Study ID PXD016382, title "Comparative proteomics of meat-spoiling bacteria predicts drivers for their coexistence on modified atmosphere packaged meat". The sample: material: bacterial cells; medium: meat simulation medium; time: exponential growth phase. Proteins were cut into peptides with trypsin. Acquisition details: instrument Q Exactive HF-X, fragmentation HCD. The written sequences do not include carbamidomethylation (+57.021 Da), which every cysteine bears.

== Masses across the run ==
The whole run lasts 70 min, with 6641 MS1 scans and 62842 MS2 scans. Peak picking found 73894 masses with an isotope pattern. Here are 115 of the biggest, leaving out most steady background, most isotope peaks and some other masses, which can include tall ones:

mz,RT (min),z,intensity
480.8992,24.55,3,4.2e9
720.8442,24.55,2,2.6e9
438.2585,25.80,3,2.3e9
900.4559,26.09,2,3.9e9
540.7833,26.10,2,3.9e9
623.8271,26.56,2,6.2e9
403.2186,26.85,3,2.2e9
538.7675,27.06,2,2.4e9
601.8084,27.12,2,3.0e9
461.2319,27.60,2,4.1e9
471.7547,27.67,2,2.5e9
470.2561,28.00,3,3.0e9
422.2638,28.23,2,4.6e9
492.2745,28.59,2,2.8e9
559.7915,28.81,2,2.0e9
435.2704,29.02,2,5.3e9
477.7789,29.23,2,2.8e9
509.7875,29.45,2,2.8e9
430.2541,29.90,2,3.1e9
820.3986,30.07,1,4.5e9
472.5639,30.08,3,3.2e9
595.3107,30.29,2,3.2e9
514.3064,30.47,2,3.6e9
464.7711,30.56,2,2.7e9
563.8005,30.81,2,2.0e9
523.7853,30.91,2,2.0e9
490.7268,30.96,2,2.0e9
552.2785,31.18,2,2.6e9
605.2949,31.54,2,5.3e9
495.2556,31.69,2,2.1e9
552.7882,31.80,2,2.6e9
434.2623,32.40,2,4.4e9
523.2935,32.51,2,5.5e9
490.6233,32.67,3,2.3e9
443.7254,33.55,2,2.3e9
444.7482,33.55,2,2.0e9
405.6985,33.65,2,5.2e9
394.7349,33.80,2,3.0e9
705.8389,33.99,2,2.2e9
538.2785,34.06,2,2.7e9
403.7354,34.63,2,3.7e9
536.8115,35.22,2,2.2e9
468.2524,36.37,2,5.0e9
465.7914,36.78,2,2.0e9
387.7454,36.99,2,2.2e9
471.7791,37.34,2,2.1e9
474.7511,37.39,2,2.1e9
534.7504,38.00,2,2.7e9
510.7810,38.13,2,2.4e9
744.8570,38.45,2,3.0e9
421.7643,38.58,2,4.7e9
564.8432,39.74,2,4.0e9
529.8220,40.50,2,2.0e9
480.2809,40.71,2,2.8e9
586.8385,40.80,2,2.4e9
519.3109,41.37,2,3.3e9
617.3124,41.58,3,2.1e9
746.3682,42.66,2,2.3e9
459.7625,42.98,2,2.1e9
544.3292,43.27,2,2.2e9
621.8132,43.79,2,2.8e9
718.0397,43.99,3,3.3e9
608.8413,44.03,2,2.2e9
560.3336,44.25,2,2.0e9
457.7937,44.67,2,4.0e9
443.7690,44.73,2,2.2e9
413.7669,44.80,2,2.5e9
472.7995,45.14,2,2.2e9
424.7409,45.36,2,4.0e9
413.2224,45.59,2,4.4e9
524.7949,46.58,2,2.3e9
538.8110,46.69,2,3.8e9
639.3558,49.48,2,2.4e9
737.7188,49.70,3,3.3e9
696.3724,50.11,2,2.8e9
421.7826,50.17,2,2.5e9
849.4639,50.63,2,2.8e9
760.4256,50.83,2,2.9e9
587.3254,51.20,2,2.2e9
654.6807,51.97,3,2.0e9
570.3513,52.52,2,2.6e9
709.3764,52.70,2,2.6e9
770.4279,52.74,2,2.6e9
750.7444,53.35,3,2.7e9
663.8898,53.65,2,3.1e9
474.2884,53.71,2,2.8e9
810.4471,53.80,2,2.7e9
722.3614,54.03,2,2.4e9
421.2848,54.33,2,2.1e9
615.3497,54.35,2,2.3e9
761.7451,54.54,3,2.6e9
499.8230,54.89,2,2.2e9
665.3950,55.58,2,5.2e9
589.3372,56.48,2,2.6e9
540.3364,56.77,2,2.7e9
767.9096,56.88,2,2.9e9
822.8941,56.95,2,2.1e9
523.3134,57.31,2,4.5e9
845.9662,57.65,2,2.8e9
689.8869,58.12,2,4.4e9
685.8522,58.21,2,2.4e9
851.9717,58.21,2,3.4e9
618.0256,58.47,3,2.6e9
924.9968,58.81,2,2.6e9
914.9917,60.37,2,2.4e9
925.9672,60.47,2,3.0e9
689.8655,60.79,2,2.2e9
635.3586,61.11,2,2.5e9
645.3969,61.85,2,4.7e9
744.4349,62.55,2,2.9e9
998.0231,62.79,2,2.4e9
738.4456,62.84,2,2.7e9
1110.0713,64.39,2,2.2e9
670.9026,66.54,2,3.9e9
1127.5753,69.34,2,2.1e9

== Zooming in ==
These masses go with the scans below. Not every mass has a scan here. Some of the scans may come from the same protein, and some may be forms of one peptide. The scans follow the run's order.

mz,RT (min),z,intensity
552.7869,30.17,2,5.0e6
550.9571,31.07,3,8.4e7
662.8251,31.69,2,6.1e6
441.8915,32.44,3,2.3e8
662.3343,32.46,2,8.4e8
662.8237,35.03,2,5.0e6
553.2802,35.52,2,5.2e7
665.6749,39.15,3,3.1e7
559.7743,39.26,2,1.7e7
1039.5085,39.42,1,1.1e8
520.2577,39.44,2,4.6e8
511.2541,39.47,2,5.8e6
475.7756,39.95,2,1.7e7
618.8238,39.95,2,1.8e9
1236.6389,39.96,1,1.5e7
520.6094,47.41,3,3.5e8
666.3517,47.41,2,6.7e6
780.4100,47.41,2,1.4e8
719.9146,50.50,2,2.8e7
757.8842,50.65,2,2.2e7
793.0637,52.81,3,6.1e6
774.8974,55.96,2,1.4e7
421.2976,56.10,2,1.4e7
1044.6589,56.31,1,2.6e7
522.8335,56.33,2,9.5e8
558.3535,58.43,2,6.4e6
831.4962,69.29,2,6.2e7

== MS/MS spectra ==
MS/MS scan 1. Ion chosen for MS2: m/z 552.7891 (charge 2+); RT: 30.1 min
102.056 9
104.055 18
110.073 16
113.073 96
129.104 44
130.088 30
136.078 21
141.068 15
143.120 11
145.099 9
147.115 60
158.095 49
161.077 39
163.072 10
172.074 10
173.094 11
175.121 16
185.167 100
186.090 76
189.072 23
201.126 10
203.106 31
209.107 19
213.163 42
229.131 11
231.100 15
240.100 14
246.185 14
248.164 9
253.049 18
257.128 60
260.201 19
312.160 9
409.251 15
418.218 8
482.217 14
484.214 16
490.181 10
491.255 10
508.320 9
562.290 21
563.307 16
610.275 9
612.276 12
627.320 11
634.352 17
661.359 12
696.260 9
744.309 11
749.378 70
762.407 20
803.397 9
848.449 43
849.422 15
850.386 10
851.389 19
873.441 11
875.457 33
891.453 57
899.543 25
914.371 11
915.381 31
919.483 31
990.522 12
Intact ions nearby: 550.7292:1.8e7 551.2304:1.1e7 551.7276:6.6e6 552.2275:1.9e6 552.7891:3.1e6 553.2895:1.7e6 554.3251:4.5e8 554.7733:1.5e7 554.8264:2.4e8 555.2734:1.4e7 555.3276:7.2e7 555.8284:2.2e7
Fragment matches: y1 +K (147.115), y2 +I (260.201), y5 +TSD (563.307), y6 +A (634.352), y7 +D (749.378), y8 +V (848.449), y9 +A (919.483), y10 +A (990.522), b2 +NA (186.090), b3 +A (257.128), y1-18 (129.104), y1-17 (130.088), b3-17 (240.100), a2 (158.095), a3 (229.131)
Peptide candidates:
  NAAVDATSDIK | high, 99%
From: YtxH domain-containing protein (RAK27_06805, A0AAW9K207)
Likely co-fragmented peptide: IVETVANETK (2+), giving b2 (213.163), y2 (248.164), y4 (491.255), y5 (562.290), y6 (661.359), y7 (762.407), y8 (891.453)

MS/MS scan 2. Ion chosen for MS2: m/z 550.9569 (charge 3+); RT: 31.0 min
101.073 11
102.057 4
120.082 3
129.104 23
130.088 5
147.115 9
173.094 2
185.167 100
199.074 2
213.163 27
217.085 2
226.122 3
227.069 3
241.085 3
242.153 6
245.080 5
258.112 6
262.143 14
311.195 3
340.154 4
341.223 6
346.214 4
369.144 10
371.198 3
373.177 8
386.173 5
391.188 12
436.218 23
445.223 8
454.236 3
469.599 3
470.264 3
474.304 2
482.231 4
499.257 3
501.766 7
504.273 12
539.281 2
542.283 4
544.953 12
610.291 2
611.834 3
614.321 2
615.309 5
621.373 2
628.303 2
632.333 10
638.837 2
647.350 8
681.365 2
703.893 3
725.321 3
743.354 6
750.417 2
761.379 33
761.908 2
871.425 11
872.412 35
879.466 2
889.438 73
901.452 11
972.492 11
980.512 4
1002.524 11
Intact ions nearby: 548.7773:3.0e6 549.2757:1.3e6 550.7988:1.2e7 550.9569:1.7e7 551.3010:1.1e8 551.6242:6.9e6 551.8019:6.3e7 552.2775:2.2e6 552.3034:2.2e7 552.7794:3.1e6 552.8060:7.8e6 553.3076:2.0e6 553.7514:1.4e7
Fragment matches: y1 +K (147.115), y4 +GAA (346.214), y5 +K (474.304), y6 +F (621.373), y6(2+) (311.195), y7 +E (750.417), y8 +E (879.466), y9 +T (980.512), y11(2+) +NK (611.834), y12(2+) +A (647.350), y13(2+) +L (703.893), y13(3+) (469.599), b2 +ED (245.080), b8 (901.452), y1-18 (129.104), y1-17 (130.088), y12-17(2+) (638.837), b2-18 (227.069), b3-18 (340.154), a1 (102.057), a2 (217.085), parent-18(3+) (544.953), immonium F (120.082)
Peptide candidates:
  EDLANKTEEFKGAAK | fairly high, 90%
From: YtxH domain-containing protein (RAK27_06805, A0AAW9K207)

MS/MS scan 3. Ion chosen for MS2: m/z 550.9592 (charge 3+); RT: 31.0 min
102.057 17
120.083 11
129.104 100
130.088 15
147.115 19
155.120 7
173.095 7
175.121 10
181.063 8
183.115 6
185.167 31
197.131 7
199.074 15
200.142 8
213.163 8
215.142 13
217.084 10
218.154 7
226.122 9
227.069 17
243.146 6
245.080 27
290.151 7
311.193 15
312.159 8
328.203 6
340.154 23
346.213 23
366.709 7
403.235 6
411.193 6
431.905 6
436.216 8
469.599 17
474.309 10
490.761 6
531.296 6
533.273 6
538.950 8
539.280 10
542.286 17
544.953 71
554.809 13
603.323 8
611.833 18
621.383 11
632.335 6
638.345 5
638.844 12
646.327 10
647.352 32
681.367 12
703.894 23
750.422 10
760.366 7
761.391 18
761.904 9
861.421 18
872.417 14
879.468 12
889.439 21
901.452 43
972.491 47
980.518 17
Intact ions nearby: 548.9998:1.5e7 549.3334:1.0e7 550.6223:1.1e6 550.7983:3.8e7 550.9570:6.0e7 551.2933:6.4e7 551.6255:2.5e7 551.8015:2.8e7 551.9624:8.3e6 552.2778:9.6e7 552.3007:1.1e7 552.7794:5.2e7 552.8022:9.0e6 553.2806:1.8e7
The same precursor as scan 2 and at about the same time. The peaks in common include that scan's y6(2+), y7, y8, y9, y11(2+), y12(2+), y13(2+) and y13(3+).
Fragment matches: y1 +K (147.115), y2 +A (218.154), y4 +GA (346.213), y5 +K (474.309), y6 +F (621.383), y6(2+) (311.193), y7 +E (750.422), y8 +E (879.468), y9 +T (980.518), y9(2+) (490.761), y10(2+) +K (554.809), y11(2+) +N (611.833), y12(2+) +A (647.352), y12(3+) (431.905), y13(2+) +L (703.894), y13(3+) (469.599), b2 +ED (245.080), y1-18 (129.104), y1-17 (130.088), y2-18 (200.142), y4-18 (328.203), y7-18(2+) (366.709), y11-17(2+) (603.323), y12-18(2+) (638.345), y12-17(2+) (638.844), b2-18 (227.069), b3-18 (340.154), b4-18 (411.193), a1 (102.057), a2 (217.084), parent-18(3+) (544.953), internal NK (243.146), immonium F (120.083)
Peptide candidates:
  EDLANKTEEFKGAAK | high, 99%
From: YtxH domain-containing protein (RAK27_06805, A0AAW9K207)

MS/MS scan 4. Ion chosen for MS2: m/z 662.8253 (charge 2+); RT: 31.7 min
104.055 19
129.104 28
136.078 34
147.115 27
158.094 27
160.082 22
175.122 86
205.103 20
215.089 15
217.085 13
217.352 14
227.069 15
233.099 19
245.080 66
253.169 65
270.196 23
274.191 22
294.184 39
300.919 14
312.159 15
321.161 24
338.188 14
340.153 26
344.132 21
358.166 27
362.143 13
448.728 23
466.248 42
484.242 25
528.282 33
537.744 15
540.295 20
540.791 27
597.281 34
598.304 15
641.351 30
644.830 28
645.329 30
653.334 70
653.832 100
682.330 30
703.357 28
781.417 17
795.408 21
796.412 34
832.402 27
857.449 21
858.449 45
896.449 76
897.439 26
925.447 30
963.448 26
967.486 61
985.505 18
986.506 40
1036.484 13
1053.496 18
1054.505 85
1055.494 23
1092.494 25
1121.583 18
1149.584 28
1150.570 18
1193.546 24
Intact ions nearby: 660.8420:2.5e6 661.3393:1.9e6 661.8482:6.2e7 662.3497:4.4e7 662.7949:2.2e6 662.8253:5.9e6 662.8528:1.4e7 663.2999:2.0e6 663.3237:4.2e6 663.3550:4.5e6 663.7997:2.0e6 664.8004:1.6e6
Relative to scan 2, the neutral mass is about 326.21 Da lighter. Recurring here: that scan's b2 and y1. Moved by the same mass, divided by the ion's charge: that scan's y11(2+) to 448.728 (y7(2+) here), y12(2+) to 484.242 (y8(2+) here), y13(2+) to 540.791 (y9(2+) here).
Fragment matches: y1 +K (147.115), y2 +F (294.184), y6 (781.417), y7 +N(deam) (896.449), y7(2+) (448.728), y8 +A (967.486), y8(2+) (484.242), y9(2+) +L (540.791), y10(2+) +D (598.304), b2 +ED (245.080), b3 +L (358.166), y1-18 (129.104), b2-18 (227.069), b3-18 (340.153), a2 (217.085)
Peptide candidates:
  EDLAN(deam)KTEEFK | high, 99%
From: YtxH domain-containing protein (RAK27_06805, A0AAW9K207)

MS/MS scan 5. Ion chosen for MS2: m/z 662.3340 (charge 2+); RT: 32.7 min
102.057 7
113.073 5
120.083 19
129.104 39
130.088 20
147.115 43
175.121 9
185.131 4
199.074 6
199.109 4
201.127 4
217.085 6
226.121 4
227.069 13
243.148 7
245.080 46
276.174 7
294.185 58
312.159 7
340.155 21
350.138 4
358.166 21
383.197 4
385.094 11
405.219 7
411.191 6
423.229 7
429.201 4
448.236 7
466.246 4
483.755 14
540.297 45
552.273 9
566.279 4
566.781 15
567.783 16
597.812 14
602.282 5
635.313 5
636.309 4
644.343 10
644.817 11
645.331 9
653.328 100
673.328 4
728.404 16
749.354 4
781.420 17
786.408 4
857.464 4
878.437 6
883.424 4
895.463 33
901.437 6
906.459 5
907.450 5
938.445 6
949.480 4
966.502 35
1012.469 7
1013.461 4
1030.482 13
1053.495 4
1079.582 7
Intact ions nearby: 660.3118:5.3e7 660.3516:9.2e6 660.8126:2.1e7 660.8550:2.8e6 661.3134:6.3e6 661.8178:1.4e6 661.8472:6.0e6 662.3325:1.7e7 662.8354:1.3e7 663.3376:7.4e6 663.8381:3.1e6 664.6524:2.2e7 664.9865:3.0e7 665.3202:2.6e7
Against scan 4, this peptide measures about 0.98 Da lighter. Recurring here: that scan's b2, b3, y1, y2 and y6. Moved by the same mass, divided by the ion's charge: that scan's y7 to 895.463, y7(2+) to 448.236, y8 to 966.502, y8(2+) to 483.755, y9(2+) to 540.297.
Fragment matches: y1 +K (147.115), y2 +F (294.185), y3 +E (423.229), y4 +E (552.273), y6 +KT (781.420), y7 +N (895.463), y7(2+) (448.236), y8 +A (966.502), y8(2+) (483.755), y9 +L (1079.582), y9(2+) (540.297), y10(2+) +D (597.812), b2 +ED (245.080), b3 +L (358.166), b4 +A (429.201), b8 (901.437), b9 +E (1030.482), y1-18 (129.104), y1-17 (130.088), y2-18 (276.174), y3-18 (405.219), y5-18 (635.313), y7-17 (878.437), y8-17 (949.480), b2-18 (227.069), b3-18 (340.155), b4-18 (411.191), b8-18 (883.424), b9-18 (1012.469), b9-17 (1013.461), a1 (102.057), a2 (217.085), parent-18(2+) (653.328), internal LA (185.131), internal NK (243.148), immonium F (120.083)
Peptide candidates:
  EDLANKTEEFK | high, 99%
From: YtxH domain-containing protein (RAK27_06805, A0AAW9K207)

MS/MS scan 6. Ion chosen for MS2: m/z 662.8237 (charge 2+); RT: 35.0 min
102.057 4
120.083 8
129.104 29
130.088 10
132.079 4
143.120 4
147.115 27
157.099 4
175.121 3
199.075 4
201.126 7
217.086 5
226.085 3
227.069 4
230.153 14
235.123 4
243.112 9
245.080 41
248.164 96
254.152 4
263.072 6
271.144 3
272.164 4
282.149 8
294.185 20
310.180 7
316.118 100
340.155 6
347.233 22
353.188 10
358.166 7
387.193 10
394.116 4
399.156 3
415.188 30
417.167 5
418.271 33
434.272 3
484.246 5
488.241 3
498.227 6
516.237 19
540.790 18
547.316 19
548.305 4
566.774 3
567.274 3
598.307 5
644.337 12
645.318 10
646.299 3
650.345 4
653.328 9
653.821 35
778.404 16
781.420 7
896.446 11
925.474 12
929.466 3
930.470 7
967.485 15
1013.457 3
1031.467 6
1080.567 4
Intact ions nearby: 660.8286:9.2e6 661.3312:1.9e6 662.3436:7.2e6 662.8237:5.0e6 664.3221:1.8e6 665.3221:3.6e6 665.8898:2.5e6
The same precursor as scan 4, but 3 min later. Recurring here: scan 4's y1, y2, y6, y7, y8, y8(2+), y9(2+) and y10(2+).
Fragment matches: y1 +K (147.115), y2 +F (294.185), y5 +TEE (653.328), y6 +K (781.420), y7 +N(deam) (896.446), y8 +A (967.485), y8(2+) (484.246), y9 +L (1080.567), y9(2+) (540.790), y10(2+) +D (598.307), b2 +ED (245.080), b3 +L (358.166), b7(2+) (387.193), b9 +EE (1031.467), b9(2+) (516.237), y1-18 (129.104), y1-17 (130.088), b2-18 (227.069), b3-18 (340.155), b9-18 (1013.457), a1 (102.057), a2 (217.086), parent-18(2+) (653.821), internal DLAN(deam) (415.188), internal KTEE (488.241), immonium F (120.083)
Peptide candidates:
  EDLAN(deam)KTEEFK | high, 99%
From: YtxH domain-containing protein (RAK27_06805, A0AAW9K207)

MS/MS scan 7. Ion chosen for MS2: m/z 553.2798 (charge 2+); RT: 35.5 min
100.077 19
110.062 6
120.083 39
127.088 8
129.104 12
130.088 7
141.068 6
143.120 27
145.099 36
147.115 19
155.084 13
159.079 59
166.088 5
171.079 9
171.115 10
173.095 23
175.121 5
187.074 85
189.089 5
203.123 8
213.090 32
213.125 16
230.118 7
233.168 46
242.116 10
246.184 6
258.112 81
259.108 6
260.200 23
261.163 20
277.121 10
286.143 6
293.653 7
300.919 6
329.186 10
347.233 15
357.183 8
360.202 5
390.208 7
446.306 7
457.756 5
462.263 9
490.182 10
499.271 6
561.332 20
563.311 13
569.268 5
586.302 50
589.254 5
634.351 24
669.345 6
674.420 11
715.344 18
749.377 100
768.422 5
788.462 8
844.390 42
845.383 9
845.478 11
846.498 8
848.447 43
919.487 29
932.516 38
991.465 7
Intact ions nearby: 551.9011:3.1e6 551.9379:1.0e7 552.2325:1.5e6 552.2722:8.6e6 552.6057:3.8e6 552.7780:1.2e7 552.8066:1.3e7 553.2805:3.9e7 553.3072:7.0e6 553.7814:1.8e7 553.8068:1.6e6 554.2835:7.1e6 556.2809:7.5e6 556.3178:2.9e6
Against scan 1, this peptide measures about 0.98 Da heavier. The peaks in common include scan 1's y1, y2, y5, y6, y7, y8 and y9. Moved by the same mass: scan 1's b2 to 187.074, b3 to 258.112.
Fragment matches: y1 +K (147.115), y2 +I (260.200), y4 +SD (462.263), y5 +T (563.311), y6 +A (634.351), y7 +D (749.377), y8 +V (848.447), y9 +A (919.487), b2 +N(deam)A (187.074), b3 +A (258.112), b4 +V (357.183), y1-18 (129.104), y1-17 (130.088), a2 (159.079), a3 (230.118), a4 (329.186), internal AV-28 (143.120), internal AT-28 (145.099), internal AT-18 (155.084), internal TS-18 (171.079), internal AV (171.115), internal AT (173.095), internal TS (189.089), internal AVD (286.143)
Peptide candidates:
  N(deam)AAVDATSDIK | high, 98%
From: YtxH domain-containing protein (RAK27_06805, A0AAW9K207)

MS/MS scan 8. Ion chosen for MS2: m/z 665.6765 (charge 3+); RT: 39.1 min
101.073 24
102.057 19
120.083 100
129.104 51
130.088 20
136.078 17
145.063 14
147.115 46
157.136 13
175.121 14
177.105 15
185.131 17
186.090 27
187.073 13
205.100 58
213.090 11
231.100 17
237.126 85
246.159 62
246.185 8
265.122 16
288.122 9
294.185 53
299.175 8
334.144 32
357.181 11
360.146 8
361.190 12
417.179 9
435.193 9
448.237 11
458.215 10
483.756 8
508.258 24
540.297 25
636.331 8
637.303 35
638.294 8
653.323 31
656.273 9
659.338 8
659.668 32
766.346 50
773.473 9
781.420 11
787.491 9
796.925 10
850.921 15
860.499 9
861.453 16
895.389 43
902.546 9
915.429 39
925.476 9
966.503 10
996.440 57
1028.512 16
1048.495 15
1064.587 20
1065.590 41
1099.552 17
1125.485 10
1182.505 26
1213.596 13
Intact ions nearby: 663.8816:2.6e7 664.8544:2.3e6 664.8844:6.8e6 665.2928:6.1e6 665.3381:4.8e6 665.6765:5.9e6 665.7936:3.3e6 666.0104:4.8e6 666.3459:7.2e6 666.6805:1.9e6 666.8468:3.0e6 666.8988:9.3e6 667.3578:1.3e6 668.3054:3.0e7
Fragment matches: y1 +K (147.115), y2 +F (294.185), y5 +TEE (653.323), y6 +K (781.420), y7(2+) +N (448.237), y8 +A (966.503), y8(2+) (483.756), y9(2+) +L (540.297), y13(2+) (796.925), y14(2+) +E (861.453), y15(2+) +Q (925.476), y16(3+) +G (636.331), b2 +SG (145.063), b8 (915.429), b8(2+) (458.215), b9 +L (1028.512), b10 +A (1099.552), b11 +N (1213.596), b15(2+) (850.921), y1-18 (129.104), y1-17 (130.088), parent-18(3+) (659.338), parent-17(3+) (659.668), internal LAN (299.175), internal TEE (360.146), immonium Q (101.073), immonium E (102.057), immonium F (120.083)
Peptide candidates:
  SGQELREDLANKTEEFK isolated at M+1 | high, 99%
From: YtxH domain-containing protein (RAK27_06805, A0AAW9K207)

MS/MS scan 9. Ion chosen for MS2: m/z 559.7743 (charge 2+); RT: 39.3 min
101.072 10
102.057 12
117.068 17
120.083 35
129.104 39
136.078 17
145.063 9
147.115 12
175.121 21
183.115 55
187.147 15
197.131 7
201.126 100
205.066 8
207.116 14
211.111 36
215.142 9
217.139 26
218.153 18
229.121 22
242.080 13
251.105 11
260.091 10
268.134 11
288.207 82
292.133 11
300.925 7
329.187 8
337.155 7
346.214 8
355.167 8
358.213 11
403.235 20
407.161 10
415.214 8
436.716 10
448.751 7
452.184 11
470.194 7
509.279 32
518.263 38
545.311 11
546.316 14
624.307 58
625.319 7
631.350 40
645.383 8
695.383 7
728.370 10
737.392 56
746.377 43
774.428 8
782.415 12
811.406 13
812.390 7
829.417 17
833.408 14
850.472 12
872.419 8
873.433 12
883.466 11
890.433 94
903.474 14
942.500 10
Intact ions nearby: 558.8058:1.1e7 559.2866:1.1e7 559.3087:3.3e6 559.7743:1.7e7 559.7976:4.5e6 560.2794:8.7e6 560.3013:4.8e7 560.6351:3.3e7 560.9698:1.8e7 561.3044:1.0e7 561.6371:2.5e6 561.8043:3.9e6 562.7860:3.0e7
Fragment matches: y1 +R (175.121), y2 +I (288.207), y3 +D (403.235), y4 +D (518.263), y5 +L (631.350), y6 +D (746.377), y7 +S (833.408), y8 +G (890.433), b2 +EV (229.121), y6-18 (728.370), y8-18 (872.419), y8-18(2+) (436.716), b2-18 (211.111), b3-18 (268.134), b4-18 (355.167), b5-18 (470.194), a1 (102.057), a2 (201.126), internal GS-28 (117.068), internal GS (145.063), internal GSD-18 (242.080), internal GSD (260.091)
Peptide candidates:
  EVGSDLDDIR | fairly high, 90%
From: YtxH domain-containing protein (RAK27_06805, A0AAW9K207)
Likely co-fragmented peptide: LKENQDTLLDYQAK (3+), giving y1 (147.115), y2 (218.153), y3 (346.214), y4 (509.279), y5 (624.307), y6 (737.392), b7 (829.417), b8 (942.500)

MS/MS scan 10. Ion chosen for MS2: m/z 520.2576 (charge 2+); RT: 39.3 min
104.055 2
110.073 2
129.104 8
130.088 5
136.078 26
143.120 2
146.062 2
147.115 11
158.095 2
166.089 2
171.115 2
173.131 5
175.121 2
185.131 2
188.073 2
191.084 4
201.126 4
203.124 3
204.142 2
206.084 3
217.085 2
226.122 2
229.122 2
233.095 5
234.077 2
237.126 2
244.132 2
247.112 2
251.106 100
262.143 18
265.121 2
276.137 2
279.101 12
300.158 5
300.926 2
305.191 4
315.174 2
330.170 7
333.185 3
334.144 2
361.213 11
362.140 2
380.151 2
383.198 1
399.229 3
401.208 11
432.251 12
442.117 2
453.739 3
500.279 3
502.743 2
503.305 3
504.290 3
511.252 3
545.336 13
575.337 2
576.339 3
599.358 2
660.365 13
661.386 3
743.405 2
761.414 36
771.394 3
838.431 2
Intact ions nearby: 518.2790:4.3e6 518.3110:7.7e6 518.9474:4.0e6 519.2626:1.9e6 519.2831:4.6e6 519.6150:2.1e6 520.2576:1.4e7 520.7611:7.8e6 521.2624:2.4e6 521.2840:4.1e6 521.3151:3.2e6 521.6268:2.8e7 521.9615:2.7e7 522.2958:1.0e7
Fragment matches: y1 +K (147.115), y2 +D (262.143), y3 +V (361.213), y4 +A (432.251), y5 +L (545.336), y6 +D (660.365), y7 +T (761.414), b2 +DY (279.101), b3 +T (380.151), y1-18 (129.104), y1-17 (130.088), y2-18 (244.132), y7-18 (743.405), y8-18(2+) (453.739), b3-18 (362.140), a2 (251.106), parent-18(2+) (511.252), internal AV-28 (143.120), internal AV (171.115), internal LA (185.131), internal DL-28 (201.126), internal TD (217.085), internal DL (229.122), internal YT-28 (237.126), internal YT-18 (247.112), internal YT (265.121), internal DLA (300.158), internal TDL (330.170), internal DLAV (399.229), internal TDLA (401.208), immonium Y (136.078)
Peptide candidates:
  DYTDLAVDK | high, 99%
From: YtxH domain-containing protein (RAK27_06805, A0AAW9K207)

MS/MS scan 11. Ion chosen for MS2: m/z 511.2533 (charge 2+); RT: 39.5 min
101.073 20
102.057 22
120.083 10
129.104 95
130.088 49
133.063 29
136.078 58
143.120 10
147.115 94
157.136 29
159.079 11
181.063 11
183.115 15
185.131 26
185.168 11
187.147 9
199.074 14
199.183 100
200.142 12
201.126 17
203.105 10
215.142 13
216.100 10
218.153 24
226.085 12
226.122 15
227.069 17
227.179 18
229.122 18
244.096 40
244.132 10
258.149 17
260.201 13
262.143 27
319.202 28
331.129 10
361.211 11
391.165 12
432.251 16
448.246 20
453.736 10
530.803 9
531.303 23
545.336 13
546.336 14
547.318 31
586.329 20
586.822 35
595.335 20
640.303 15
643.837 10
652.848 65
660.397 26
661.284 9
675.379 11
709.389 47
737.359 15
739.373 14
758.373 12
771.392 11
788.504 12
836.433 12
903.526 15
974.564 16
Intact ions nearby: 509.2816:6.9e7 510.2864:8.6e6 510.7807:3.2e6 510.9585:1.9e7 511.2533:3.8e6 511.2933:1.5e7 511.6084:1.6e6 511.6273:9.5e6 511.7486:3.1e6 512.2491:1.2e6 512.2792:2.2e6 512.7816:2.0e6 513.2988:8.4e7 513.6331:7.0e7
Fragment matches: y1 +K (147.115), y2 +D (262.143), y3 +V (361.211), y4 +A (432.251), y5 +L (545.336), y8(2+) +YTD(-h2o) (453.736), b6 (661.284), y1-18 (129.104), y1-17 (130.088), y2-18 (244.132), immonium Y (136.078)
Peptide candidates:
  DYTD(-h2o)LAVDK | low, 40%
  DYT(-h2o)DLAVDK | very low, 30%
  D(-h2o)YTDLAVDK | very low, 20%
From: YtxH domain-containing protein (RAK27_06805, A0AAW9K207)

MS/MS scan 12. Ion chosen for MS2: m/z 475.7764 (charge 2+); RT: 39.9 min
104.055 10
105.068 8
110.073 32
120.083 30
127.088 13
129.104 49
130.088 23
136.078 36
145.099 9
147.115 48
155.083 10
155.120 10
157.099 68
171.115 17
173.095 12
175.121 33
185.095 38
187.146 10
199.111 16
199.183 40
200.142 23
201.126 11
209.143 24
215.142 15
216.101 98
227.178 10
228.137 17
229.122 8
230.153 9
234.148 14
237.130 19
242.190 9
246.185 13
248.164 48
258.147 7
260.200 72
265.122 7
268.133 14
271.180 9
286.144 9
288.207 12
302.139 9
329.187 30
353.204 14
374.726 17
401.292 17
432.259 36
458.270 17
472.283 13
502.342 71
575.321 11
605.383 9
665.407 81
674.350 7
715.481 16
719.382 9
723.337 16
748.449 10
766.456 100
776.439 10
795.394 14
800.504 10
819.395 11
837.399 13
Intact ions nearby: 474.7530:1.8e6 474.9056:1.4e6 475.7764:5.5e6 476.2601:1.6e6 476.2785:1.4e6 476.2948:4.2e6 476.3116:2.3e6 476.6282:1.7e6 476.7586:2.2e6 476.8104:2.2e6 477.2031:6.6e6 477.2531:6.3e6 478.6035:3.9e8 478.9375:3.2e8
Fragment matches: y1 +R (175.121), y2 +I (288.207), y3 +I (401.292), y4 +T (502.342), y5 +Y (665.407), y6 +T (766.456), y7(2+) +P (432.259), b2 +SP (185.095), b3 +T (286.144), y2-17 (271.180), y6-18 (748.449), y6-18(2+) (374.726), b3-18 (268.133), a2 (157.099), a3 (258.147), immonium Y (136.078)
Peptide candidates:
  SPTYTIIR | medium, 75%
  SPTYTLIR | very low, 25%
From: tRNA threonylcarbamoyladenosine biosynthesis protein TsaE (tsaE, A0AAW9K6X5)

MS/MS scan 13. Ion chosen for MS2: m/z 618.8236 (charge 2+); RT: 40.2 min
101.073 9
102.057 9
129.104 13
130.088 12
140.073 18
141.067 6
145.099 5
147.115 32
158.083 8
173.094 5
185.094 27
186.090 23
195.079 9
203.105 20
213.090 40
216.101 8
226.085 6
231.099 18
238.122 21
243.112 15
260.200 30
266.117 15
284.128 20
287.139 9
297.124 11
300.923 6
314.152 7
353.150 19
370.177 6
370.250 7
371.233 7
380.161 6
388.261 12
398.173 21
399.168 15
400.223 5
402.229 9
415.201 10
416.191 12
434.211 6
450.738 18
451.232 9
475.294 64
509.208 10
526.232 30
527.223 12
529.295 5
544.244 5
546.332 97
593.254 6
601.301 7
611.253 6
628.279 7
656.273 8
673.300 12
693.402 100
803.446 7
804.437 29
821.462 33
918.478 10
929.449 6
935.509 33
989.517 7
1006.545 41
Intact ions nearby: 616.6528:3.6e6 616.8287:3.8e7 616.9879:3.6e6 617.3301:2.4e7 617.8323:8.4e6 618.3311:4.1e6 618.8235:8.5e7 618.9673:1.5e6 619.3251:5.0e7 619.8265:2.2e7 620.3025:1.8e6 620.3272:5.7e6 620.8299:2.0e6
Fragment matches: y1 +K (147.115), y2 +L (260.200), y3 +Q (388.261), y4 +S (475.294), y5 +A (546.332), y6 +F (693.402), y7 +Q (821.462), y8 +N (935.509), y9 +A (1006.545), b2 +ET (231.099), b5 +ANQ (544.244), y1-18 (129.104), y1-17 (130.088), y3-18 (370.250), y3-17 (371.233), y7-18 (803.446), y7-17 (804.437), y7-18(2+) (402.229), y8-17 (918.478), y9-17 (989.517), b2-18 (213.090), b3-18 (284.128), b4-18 (398.173), b5-18 (526.232), b6-18 (673.300), a1 (102.057), a2 (203.105), internal TA-28 (145.099), internal TA (173.094), internal AN (186.090), internal SQ (216.101), internal NQ (243.112), internal TAN (287.139), internal ANQ (314.152), internal ASQL (400.223), internal TANQ (415.201), internal QFAS (434.211), immonium Q (101.073)
Peptide candidates:
  ETANQFASQLK | high, 99%
From: YtxH domain-containing protein (RAK27_06805, A0AAW9K207)

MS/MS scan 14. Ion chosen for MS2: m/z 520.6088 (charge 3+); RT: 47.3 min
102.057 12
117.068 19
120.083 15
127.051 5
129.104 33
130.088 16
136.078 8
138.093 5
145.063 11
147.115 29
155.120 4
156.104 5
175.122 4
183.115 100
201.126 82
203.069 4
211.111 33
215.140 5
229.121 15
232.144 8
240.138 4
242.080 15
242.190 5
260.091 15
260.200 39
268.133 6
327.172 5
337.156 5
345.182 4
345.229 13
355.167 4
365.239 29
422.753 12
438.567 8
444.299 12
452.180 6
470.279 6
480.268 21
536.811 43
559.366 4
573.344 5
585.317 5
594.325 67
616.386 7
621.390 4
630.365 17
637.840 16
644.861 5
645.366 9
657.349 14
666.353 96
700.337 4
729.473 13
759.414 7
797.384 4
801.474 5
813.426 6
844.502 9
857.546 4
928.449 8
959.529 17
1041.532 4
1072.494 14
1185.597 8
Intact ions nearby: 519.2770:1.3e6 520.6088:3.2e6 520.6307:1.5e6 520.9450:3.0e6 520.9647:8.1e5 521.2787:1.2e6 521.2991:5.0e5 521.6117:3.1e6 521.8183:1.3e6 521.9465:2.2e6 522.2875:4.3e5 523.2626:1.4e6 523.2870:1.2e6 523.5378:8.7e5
Against scan 9, this peptide measures about 441.27 Da heavier. Recurring here: that scan's b2. Moved by the same mass: that scan's y1 to 616.386 (y5 here), y2 to 729.473 (y6 here), y3 to 844.502 (y7 here), y4 to 959.529 (y8 here).
Fragment matches: y1 +K (147.115), y2 +L (260.200), y5 +RAE (616.386), y6 +I (729.473), y6(2+) (365.239), y7 +D (844.502), y7(2+) (422.753), y8 +D (959.529), y8(2+) (480.268), y9(2+) +L (536.811), y10(2+) +D (594.325), y11(2+) +S (637.840), y12(2+) +G (666.353), b2 +EV (229.121), y1-18 (129.104), y1-17 (130.088), y10-18(2+) (585.317), y12-18(2+) (657.349), b2-18 (211.111), b3-18 (268.133), b4-18 (355.167), a1 (102.057), a2 (201.126), internal GS-28 (117.068), internal GS-18 (127.051), internal GS (145.063), internal SD (203.069), internal GSD-18 (242.080), internal GSD (260.091), internal IRAE (470.279)
Peptide candidates:
  EVGSDLDDIRAELK | high, 99%
From: YtxH domain-containing protein (RAK27_06805, A0AAW9K207)
Likely co-fragmented peptide: KLGFIGGQEGEVIGR (3+), giving y1 (175.122), y2 (232.144), b2 (242.190), y3 (345.229), y4 (444.299), b5 (559.366), y5 (573.344), y6 (630.365), y7 (759.414), b8 (801.474)

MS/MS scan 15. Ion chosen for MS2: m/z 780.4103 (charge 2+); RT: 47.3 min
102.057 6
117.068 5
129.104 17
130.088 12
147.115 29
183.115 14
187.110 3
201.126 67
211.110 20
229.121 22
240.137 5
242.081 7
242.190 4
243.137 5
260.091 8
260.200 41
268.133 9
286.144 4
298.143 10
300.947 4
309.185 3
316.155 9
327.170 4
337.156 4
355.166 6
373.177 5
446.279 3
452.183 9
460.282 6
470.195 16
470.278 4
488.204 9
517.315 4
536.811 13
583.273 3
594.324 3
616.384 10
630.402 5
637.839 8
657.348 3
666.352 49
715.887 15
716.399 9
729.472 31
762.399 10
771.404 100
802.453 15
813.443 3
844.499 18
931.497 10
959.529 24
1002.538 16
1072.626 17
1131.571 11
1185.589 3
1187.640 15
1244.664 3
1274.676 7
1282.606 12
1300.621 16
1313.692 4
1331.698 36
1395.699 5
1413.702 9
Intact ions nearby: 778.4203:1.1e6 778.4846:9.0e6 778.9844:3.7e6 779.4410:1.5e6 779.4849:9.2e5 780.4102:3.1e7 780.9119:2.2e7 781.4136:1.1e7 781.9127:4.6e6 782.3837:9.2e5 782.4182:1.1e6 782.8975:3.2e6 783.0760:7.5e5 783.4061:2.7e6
The same neutral mass as scan 14, in a different charge state and at about the same time. The peaks in common include that scan's y5, y6, y7, y8, y9(2+), y10(2+), y11(2+) and y12(2+).
Fragment matches: y1 +K (147.115), y2 +L (260.200), y4 +AE (460.282), y5 +R (616.384), y6 +I (729.472), y7 +D (844.499), y8 +D (959.529), y9(2+) +L (536.811), y10 +D (1187.640), y10(2+) (594.324), y11 +S (1274.676), y11(2+) (637.839), y12 +G (1331.698), y12(2+) (666.352), y13(2+) +V (715.887), b2 +EV (229.121), b3 +G (286.144), b4 +S (373.177), b5 +D (488.204), b12 (1300.621), b13 +L (1413.702), y1-18 (129.104), y1-17 (130.088), y2-18 (242.190), y12-18 (1313.692), y12-18(2+) (657.348), b2-18 (211.110), b3-18 (268.133), b4-18 (355.166), b5-18 (470.195), b12-18 (1282.606), b13-18 (1395.699), a1 (102.057), a2 (201.126), parent-18(2+) (771.404), internal GSD-18 (242.081), internal EL (243.137), internal GSD (260.091), internal SDL-18 (298.143), internal SDL (316.155), internal IRAE (470.278)
Peptide candidates:
  EVGSDLDDIRAELK | high, 99%
From: YtxH domain-containing protein (RAK27_06805, A0AAW9K207)

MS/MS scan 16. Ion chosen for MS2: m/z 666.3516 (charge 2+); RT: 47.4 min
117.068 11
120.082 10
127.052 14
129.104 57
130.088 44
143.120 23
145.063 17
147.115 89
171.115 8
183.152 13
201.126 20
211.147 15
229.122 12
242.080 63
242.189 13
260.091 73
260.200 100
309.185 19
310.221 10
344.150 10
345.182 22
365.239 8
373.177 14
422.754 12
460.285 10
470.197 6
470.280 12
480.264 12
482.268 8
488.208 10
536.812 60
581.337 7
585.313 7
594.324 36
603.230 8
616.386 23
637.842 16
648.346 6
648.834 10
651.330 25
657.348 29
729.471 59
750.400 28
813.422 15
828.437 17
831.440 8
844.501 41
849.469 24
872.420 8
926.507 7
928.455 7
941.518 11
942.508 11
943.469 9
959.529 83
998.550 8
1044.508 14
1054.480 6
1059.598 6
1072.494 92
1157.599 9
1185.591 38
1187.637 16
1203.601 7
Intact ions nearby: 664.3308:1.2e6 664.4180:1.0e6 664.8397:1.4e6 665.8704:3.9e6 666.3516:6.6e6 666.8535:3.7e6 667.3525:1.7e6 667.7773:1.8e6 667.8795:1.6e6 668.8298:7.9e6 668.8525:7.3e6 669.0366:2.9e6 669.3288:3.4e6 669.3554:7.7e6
Against scan 14, the neutral mass is about 228.12 Da lighter. The two peak together, so the shorter may have broken off the longer in the ion source. Shared peaks include scan 14's y6(2+), y7, y7(2+), y8, y8(2+), y9(2+), y10(2+) and y11(2+).
Fragment matches: y1 +K (147.115), y2 +L (260.200), y4 +AE (460.285), y5 +R (616.386), y6 +I (729.471), y6(2+) (365.239), y7 +D (844.501), y7(2+) (422.754), y8 +D (959.529), y8(2+) (480.264), y9(2+) +L (536.812), y10 +D (1187.637), y10(2+) (594.324), y11(2+) +S (637.842), b2 +GS (145.063), b3 +D (260.091), b4 +L (373.177), b5 +D (488.208), b6 +D (603.230), b8 +IR (872.420), b9 +A (943.469), b11 +EL (1185.591), y1-18 (129.104), y1-17 (130.088), y2-18 (242.189), y8-18 (941.518), y8-17 (942.508), b2-18 (127.052), b3-18 (242.080), b5-18 (470.197), a2 (117.068), a4 (345.182), a11 (1157.599), parent-18(2+) (657.348), internal DL-28 (201.126), internal DL (229.122), internal DLD (344.150), internal IRAE (470.280)
Peptide candidates:
  GSDLDDIRAELK | high, 99%
From: YtxH domain-containing protein (RAK27_06805, A0AAW9K207)

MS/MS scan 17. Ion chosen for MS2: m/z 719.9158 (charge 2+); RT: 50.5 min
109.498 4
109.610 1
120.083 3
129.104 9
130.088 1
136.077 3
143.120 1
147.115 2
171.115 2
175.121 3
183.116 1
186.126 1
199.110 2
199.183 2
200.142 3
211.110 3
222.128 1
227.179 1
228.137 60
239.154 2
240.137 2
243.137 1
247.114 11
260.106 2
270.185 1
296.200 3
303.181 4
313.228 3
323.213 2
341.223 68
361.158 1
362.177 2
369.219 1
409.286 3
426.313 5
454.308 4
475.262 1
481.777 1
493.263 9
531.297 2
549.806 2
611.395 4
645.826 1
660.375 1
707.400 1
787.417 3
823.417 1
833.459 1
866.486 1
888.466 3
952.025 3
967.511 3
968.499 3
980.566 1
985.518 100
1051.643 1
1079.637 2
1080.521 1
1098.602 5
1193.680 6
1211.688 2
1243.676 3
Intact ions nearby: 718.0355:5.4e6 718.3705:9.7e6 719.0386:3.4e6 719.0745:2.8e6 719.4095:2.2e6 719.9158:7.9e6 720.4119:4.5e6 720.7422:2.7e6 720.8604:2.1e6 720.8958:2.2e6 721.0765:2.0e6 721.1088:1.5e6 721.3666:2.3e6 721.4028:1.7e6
Fragment matches: y1 +R (175.121), y2 +Q (303.181), y7 (787.417), y8 +T (888.466), y9 +P (985.518), y9(2+) (493.263), y10 +I (1098.602), y10(2+) (549.806), y11 +L (1211.688), b2 +IN (228.137), b3 +L (341.223), b4 +I (454.308), y9-18 (967.511), y9-17 (968.499), y11-18 (1193.680), b2-17 (211.110), b3-18 (323.213), a2 (200.142), a3 (313.228), a4 (426.313), internal PT-28 (171.115), internal PT (199.110), internal LI-28 (199.183), internal LI (227.179), internal LE (243.137), internal IPTG (369.219)
Peptide candidates:
  INLIPTGANLEQR | high, 99%
From: tRNA threonylcarbamoyladenosine biosynthesis protein TsaE (tsaE, A0AAW9K6X5)

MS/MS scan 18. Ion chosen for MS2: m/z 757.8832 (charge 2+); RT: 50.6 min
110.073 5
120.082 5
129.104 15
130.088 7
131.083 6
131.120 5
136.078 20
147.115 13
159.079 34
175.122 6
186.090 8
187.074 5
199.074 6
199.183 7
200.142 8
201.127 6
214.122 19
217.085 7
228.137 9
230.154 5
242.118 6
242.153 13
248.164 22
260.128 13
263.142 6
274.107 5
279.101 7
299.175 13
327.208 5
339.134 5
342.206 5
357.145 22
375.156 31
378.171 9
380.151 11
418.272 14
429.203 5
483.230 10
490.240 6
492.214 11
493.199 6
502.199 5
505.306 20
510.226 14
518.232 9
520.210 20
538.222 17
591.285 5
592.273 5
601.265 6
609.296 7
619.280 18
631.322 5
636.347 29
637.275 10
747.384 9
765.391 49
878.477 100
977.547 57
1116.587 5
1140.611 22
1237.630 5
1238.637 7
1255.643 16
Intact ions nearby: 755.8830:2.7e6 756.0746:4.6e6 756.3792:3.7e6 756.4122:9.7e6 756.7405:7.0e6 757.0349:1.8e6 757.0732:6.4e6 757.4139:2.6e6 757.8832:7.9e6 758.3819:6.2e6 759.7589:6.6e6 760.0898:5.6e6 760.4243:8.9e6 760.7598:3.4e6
Fragment matches: y1 +K (147.115), y2 +T (248.164), y4 +GI (418.272), y5 +S (505.306), y6 +M (636.347), y7 +E (765.391), y8 +I (878.477), y9 +V (977.547), y10 +Y (1140.611), y11 +D (1255.643), b2 +TG (159.079), b3 +T (260.128), b4 +D (375.156), b5 +Y (538.222), y1-18 (129.104), y1-17 (130.088), y2-18 (230.154), y7-18 (747.384), y11-18 (1237.630), b3-18 (242.118), b4-18 (357.145), b5-18 (520.210), b6-18 (619.280), a2 (131.083), a5 (510.226), internal TD-18 (199.074), internal TD (217.085), internal YV (263.142), internal GTD (274.107), internal DY (279.101), internal VIE (342.206), internal DYV (378.171), internal TDY (380.151), immonium Y (136.078), y11-18 M+1 (1238.637)
Peptide candidates:
  TGTDYVIEMSGITK | high, 99%
From: Heme ABC transporter ATP-binding protein (CKN69_12510, A0A2R8A253)

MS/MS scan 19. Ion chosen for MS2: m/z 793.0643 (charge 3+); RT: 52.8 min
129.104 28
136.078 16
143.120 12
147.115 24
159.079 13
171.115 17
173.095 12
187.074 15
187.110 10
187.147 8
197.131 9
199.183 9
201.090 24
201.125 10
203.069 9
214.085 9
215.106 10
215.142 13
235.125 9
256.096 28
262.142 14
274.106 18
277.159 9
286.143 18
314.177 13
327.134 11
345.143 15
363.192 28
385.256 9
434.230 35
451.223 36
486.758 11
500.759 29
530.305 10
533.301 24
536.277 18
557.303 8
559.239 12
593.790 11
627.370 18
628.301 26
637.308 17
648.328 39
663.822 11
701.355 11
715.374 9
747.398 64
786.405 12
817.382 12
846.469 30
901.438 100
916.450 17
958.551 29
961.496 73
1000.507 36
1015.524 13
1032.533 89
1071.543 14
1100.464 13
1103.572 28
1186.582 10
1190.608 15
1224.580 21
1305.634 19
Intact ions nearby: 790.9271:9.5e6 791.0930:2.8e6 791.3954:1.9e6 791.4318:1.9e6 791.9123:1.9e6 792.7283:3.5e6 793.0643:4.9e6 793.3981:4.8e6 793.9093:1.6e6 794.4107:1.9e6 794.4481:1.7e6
Fragment matches: y1 +K (147.115), y2 +D (262.142), y3 +T (363.192), y4 +A (434.230), y5 +V (533.301), y6 +D (648.328), y7 +V (747.398), y8 +V (846.469), y9 +D (961.496), y10 +A (1032.533), y11 +A (1103.572), y12 +S (1190.608), y13 +D (1305.634), b2 +AE (201.090), b3 +L (314.177), b5 +KD (557.303), b7 +AS (715.374), b8 +A (786.405), b9 +D (901.438), b9(2+) (451.223), b10 +V (1000.507), b10(2+) (500.759), b11 +A (1071.543), b11(2+) (536.277), b12 +D (1186.582), b12(2+) (593.790), b13(2+) +S (637.308), y1-18 (129.104), b13-18(2+) (628.301), b14-18(2+) (663.822), a2 (173.095), internal VA-28 (143.120), internal AS (159.079), internal VA (171.115), internal DA (187.074), internal DV-28 (187.110), internal DS (203.069), internal DV (215.106), internal DAS-18 (256.096), internal DAS (274.106), internal ADV (286.143), internal DASA (345.143)
Peptide candidates:
  AELKDASADVADSAADVVDVATDK isolated at M+1 | high, 99%
From: YtxH domain-containing protein (RAK27_06805, A0AAW9K207)

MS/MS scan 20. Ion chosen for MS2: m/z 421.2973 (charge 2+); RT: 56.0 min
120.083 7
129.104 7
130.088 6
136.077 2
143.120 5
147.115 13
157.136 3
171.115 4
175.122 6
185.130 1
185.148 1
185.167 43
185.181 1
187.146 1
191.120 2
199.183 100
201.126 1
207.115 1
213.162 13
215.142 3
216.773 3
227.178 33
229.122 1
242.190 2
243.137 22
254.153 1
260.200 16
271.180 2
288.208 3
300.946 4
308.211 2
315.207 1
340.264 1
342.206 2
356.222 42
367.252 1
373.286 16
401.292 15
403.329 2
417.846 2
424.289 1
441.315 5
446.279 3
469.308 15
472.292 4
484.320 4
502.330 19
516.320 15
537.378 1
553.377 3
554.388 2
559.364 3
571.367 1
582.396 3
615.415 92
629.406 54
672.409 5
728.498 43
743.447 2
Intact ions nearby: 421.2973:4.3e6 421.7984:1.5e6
Fragment matches: y1 +K (147.115), y2 +I (260.200), y3 +I (373.286), y4 +E (502.330), y5 +L (615.415), y5(2+) (308.211), y6 +I (728.498), b2 +LI (227.178), b3 +L (340.264), b4 +E (469.308), b5 +I (582.396), y1-18 (129.104), y1-17 (130.088), y2-18 (242.190), y4-18 (484.320), a2 (199.183), a4 (441.315), internal LE-28 (215.142), internal LE (243.137), internal ILE (356.222)
Peptide candidates:
  LILEIIK | medium, 75%
  LLIELIK | very low, 20%
From: Transcription termination factor Rho (rho, A0A2X0QN42, Brochothrix thermosphacta)

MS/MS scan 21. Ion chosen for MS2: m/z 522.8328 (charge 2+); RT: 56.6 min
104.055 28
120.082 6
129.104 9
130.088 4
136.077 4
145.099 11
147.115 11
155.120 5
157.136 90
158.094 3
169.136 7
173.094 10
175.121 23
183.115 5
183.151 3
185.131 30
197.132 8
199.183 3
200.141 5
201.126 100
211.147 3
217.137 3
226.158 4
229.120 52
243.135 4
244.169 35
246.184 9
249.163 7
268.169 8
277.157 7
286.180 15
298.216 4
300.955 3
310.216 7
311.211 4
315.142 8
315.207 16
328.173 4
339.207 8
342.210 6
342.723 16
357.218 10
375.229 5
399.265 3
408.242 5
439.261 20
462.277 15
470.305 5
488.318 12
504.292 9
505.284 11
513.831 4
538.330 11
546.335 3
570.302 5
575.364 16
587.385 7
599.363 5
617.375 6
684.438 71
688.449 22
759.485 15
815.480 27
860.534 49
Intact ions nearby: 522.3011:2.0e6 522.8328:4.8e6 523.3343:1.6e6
Fragment matches: y1 +K (147.115), y2 +P (244.169), y3 +A (315.207), y4 +F (462.277), y5 +L (575.364), y6 +L (688.449), y7 +A (759.485), y8 +T (860.534), b2 +AI (185.131), b3 +T (286.180), b4 +A (357.218), b5 +L (470.305), y1-18 (129.104), y1-17 (130.088), y2-18 (226.158), b3-18 (268.169), b4-18 (339.207), a2 (157.136), parent-18(2+) (513.831), internal ALL (298.216), internal ITAL (399.265), immonium F (120.082)
Peptide candidates:
  AITALLFAPK | high, 99%
From: YtxH domain-containing protein (RAK27_06805, A0AAW9K207)

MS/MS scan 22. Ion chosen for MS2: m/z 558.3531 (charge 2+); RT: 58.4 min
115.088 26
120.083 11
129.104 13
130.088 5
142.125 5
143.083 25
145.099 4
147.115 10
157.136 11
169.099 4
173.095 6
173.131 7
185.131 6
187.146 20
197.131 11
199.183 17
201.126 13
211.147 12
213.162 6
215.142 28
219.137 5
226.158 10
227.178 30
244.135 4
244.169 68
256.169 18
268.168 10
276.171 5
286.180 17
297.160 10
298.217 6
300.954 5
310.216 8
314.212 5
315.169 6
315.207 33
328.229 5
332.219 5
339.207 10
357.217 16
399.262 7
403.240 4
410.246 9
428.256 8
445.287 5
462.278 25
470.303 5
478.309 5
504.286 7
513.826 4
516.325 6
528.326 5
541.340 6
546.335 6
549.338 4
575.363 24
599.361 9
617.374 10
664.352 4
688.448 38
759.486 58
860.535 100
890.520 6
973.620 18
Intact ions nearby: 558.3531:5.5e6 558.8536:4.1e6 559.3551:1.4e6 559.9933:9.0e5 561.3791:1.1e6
Compared with scan 21, the neutral mass is about 71.04 Da heavier. The peaks in common include that scan's y1, y2, y3, y4, y5, y6, y7 and y8. Shifted by that mass: scan 21's b2 to 256.169 (b3 here), b3 to 357.217 (b4 here), b4 to 428.256 (b5 here), b5 to 541.340 (b6 here).
Fragment matches: y1 +K (147.115), y2 +P (244.169), y3 +A (315.207), y4 +F (462.278), y5 +L (575.363), y6 +L (688.448), y7 +A (759.486), y8 +T (860.535), y9 +I (973.620), b2 +AA (143.083), b3 +I (256.169), b4 +T (357.217), b5 +A (428.256), b6 +L (541.340), y1-18 (129.104), y1-17 (130.088), y2-18 (226.158), y9-18(2+) (478.309), y10-18(2+) (513.826), b4-18 (339.207), b5-18 (410.246), a2 (115.088), internal TA-28 (145.099), internal AI-28 (157.136), internal AP (169.099), internal TA (173.095), internal AI (185.131), internal IT-28 (187.146), internal IT-18 (197.131), internal LL-28 (199.183), internal IT (215.142), internal LL (227.178), internal AIT-18 (268.168), internal AIT (286.180), internal ALL (298.217), internal ITAL (399.262), internal ALLF (445.287), immonium F (120.083)
Peptide candidates:
  AAITALLFAPK | high, 99%
From: YtxH domain-containing protein (RAK27_06805, A0AAW9K207)

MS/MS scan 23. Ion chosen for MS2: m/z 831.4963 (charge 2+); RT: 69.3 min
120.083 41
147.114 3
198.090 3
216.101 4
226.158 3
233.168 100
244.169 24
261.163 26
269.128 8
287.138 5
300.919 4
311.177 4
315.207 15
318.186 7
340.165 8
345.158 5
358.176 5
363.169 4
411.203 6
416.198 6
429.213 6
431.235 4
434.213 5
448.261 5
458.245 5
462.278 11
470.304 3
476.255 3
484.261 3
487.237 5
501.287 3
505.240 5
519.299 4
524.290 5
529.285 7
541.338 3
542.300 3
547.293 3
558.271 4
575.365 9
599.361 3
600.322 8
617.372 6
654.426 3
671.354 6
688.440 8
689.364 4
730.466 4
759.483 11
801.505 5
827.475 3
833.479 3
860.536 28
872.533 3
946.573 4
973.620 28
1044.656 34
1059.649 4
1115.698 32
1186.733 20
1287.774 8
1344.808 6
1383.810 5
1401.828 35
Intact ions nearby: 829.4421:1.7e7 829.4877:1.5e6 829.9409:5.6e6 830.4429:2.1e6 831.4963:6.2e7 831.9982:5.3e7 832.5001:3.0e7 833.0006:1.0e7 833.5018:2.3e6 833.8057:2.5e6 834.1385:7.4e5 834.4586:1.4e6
Against scan 22, this peptide measures about 546.29 Da heavier. Shared peaks include scan 22's y2, y3, y4, y5, y6, y7, y8 and y9. Moved by the same mass: that scan's b2 to 689.364 (b8 here).
Fragment matches: y1 +K (147.114), y2 +P (244.169), y3 +A (315.207), y4 +F (462.278), y5 +L (575.365), y6 +L (688.440), y7 +A (759.483), y8 +T (860.536), y9 +I (973.620), y10 +A (1044.656), y11 +A (1115.698), y12 +A (1186.733), y13 +T (1287.774), y14 +G (1344.808), y15 +G (1401.828), b2 +FI (261.163), b3 +G (318.186), b5 +GT (476.255), b6 +A (547.293), b8 +AA (689.364), y2-18 (226.158), y15-18 (1383.810), b5-18 (458.245), b6-18 (529.285), b7-18 (600.322), b8-18 (671.354), a2 (233.168), a5 (448.261), a6 (519.299), internal GGT-18 (198.090), internal GGT (216.101), internal GGTA (287.138), immonium F (120.083)
Peptide candidates:
  FIGGTAAAITALLFAPK | high, 99%
From: YtxH domain-containing protein (RAK27_06805, A0AAW9K207)

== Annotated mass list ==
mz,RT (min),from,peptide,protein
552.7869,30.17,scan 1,NAAVDATSDIK,YtxH domain-containing protein (A0AAW9K207)
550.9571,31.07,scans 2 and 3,EDLANKTEEFKGAAK,YtxH domain-containing protein (A0AAW9K207)
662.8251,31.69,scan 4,EDLAN(deam)KTEEFK,YtxH domain-containing protein (A0AAW9K207)
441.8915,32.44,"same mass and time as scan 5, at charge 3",EDLANKTEEFK,YtxH domain-containing protein (A0AAW9K207)
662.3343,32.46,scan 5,EDLANKTEEFK,YtxH domain-containing protein (A0AAW9K207)
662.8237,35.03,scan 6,EDLAN(deam)KTEEFK,YtxH domain-containing protein (A0AAW9K207)
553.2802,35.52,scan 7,N(deam)AAVDATSDIK,YtxH domain-containing protein (A0AAW9K207)
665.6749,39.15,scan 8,SGQELREDLANKTEEFK isolated at M+1,YtxH domain-containing protein (A0AAW9K207)
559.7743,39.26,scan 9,EVGSDLDDIR,YtxH domain-containing protein (A0AAW9K207)
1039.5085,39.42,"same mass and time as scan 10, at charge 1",DYTDLAVDK,YtxH domain-containing protein (A0AAW9K207)
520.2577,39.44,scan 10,DYTDLAVDK,YtxH domain-containing protein (A0AAW9K207)
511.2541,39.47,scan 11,DYTD(-h2o)LAVDK (site uncertain),YtxH domain-containing protein (A0AAW9K207)
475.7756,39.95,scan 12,SPTYTIIR (I or L uncertain),tsaE
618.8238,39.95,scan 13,ETANQFASQLK,YtxH domain-containing protein (A0AAW9K207)
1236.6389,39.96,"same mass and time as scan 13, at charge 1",ETANQFASQLK,YtxH domain-containing protein (A0AAW9K207)
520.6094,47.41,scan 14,EVGSDLDDIRAELK,YtxH domain-containing protein (A0AAW9K207)
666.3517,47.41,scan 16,GSDLDDIRAELK,YtxH domain-containing protein (A0AAW9K207)
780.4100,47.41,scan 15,EVGSDLDDIRAELK,YtxH domain-containing protein (A0AAW9K207)
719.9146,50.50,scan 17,INLIPTGANLEQR,tsaE
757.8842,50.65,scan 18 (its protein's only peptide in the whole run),TGTDYVIEMSGITK,Heme ABC transporter ATP-binding protein (A0A2R8A253) (rests on one peptide)
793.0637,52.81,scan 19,AELKDASADVADSAADVVDVATDK isolated at M+1,YtxH domain-containing protein (A0AAW9K207)
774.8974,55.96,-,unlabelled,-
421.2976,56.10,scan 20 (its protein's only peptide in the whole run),LILEIIK (I or L uncertain),rho (rests on one peptide)
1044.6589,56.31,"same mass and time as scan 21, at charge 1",AITALLFAPK,YtxH domain-containing protein (A0AAW9K207)
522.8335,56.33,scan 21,AITALLFAPK,YtxH domain-containing protein (A0AAW9K207)
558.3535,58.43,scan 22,AAITALLFAPK,YtxH domain-containing protein (A0AAW9K207)
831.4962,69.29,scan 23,FIGGTAAAITALLFAPK,YtxH domain-containing protein (A0AAW9K207)

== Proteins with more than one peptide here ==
- Scans 1, 2, 3, 4, 5, 6, 7, 8, 9, 10, 11, 13, 14, 15, 16, 19, 21, 22 and 23: 13 peptides of YtxH domain-containing protein (RAK27_06805, A0AAW9K207). These scans cover residues 12-58, 64-74, 79-89 and 94-127 of its 177 residues.
- Scans 12 and 17: 2 peptides of tRNA threonylcarbamoyladenosine biosynthesis protein TsaE (tsaE, A0AAW9K6X5). These scans cover residues 57-64 and 120-132 of its 154 residues.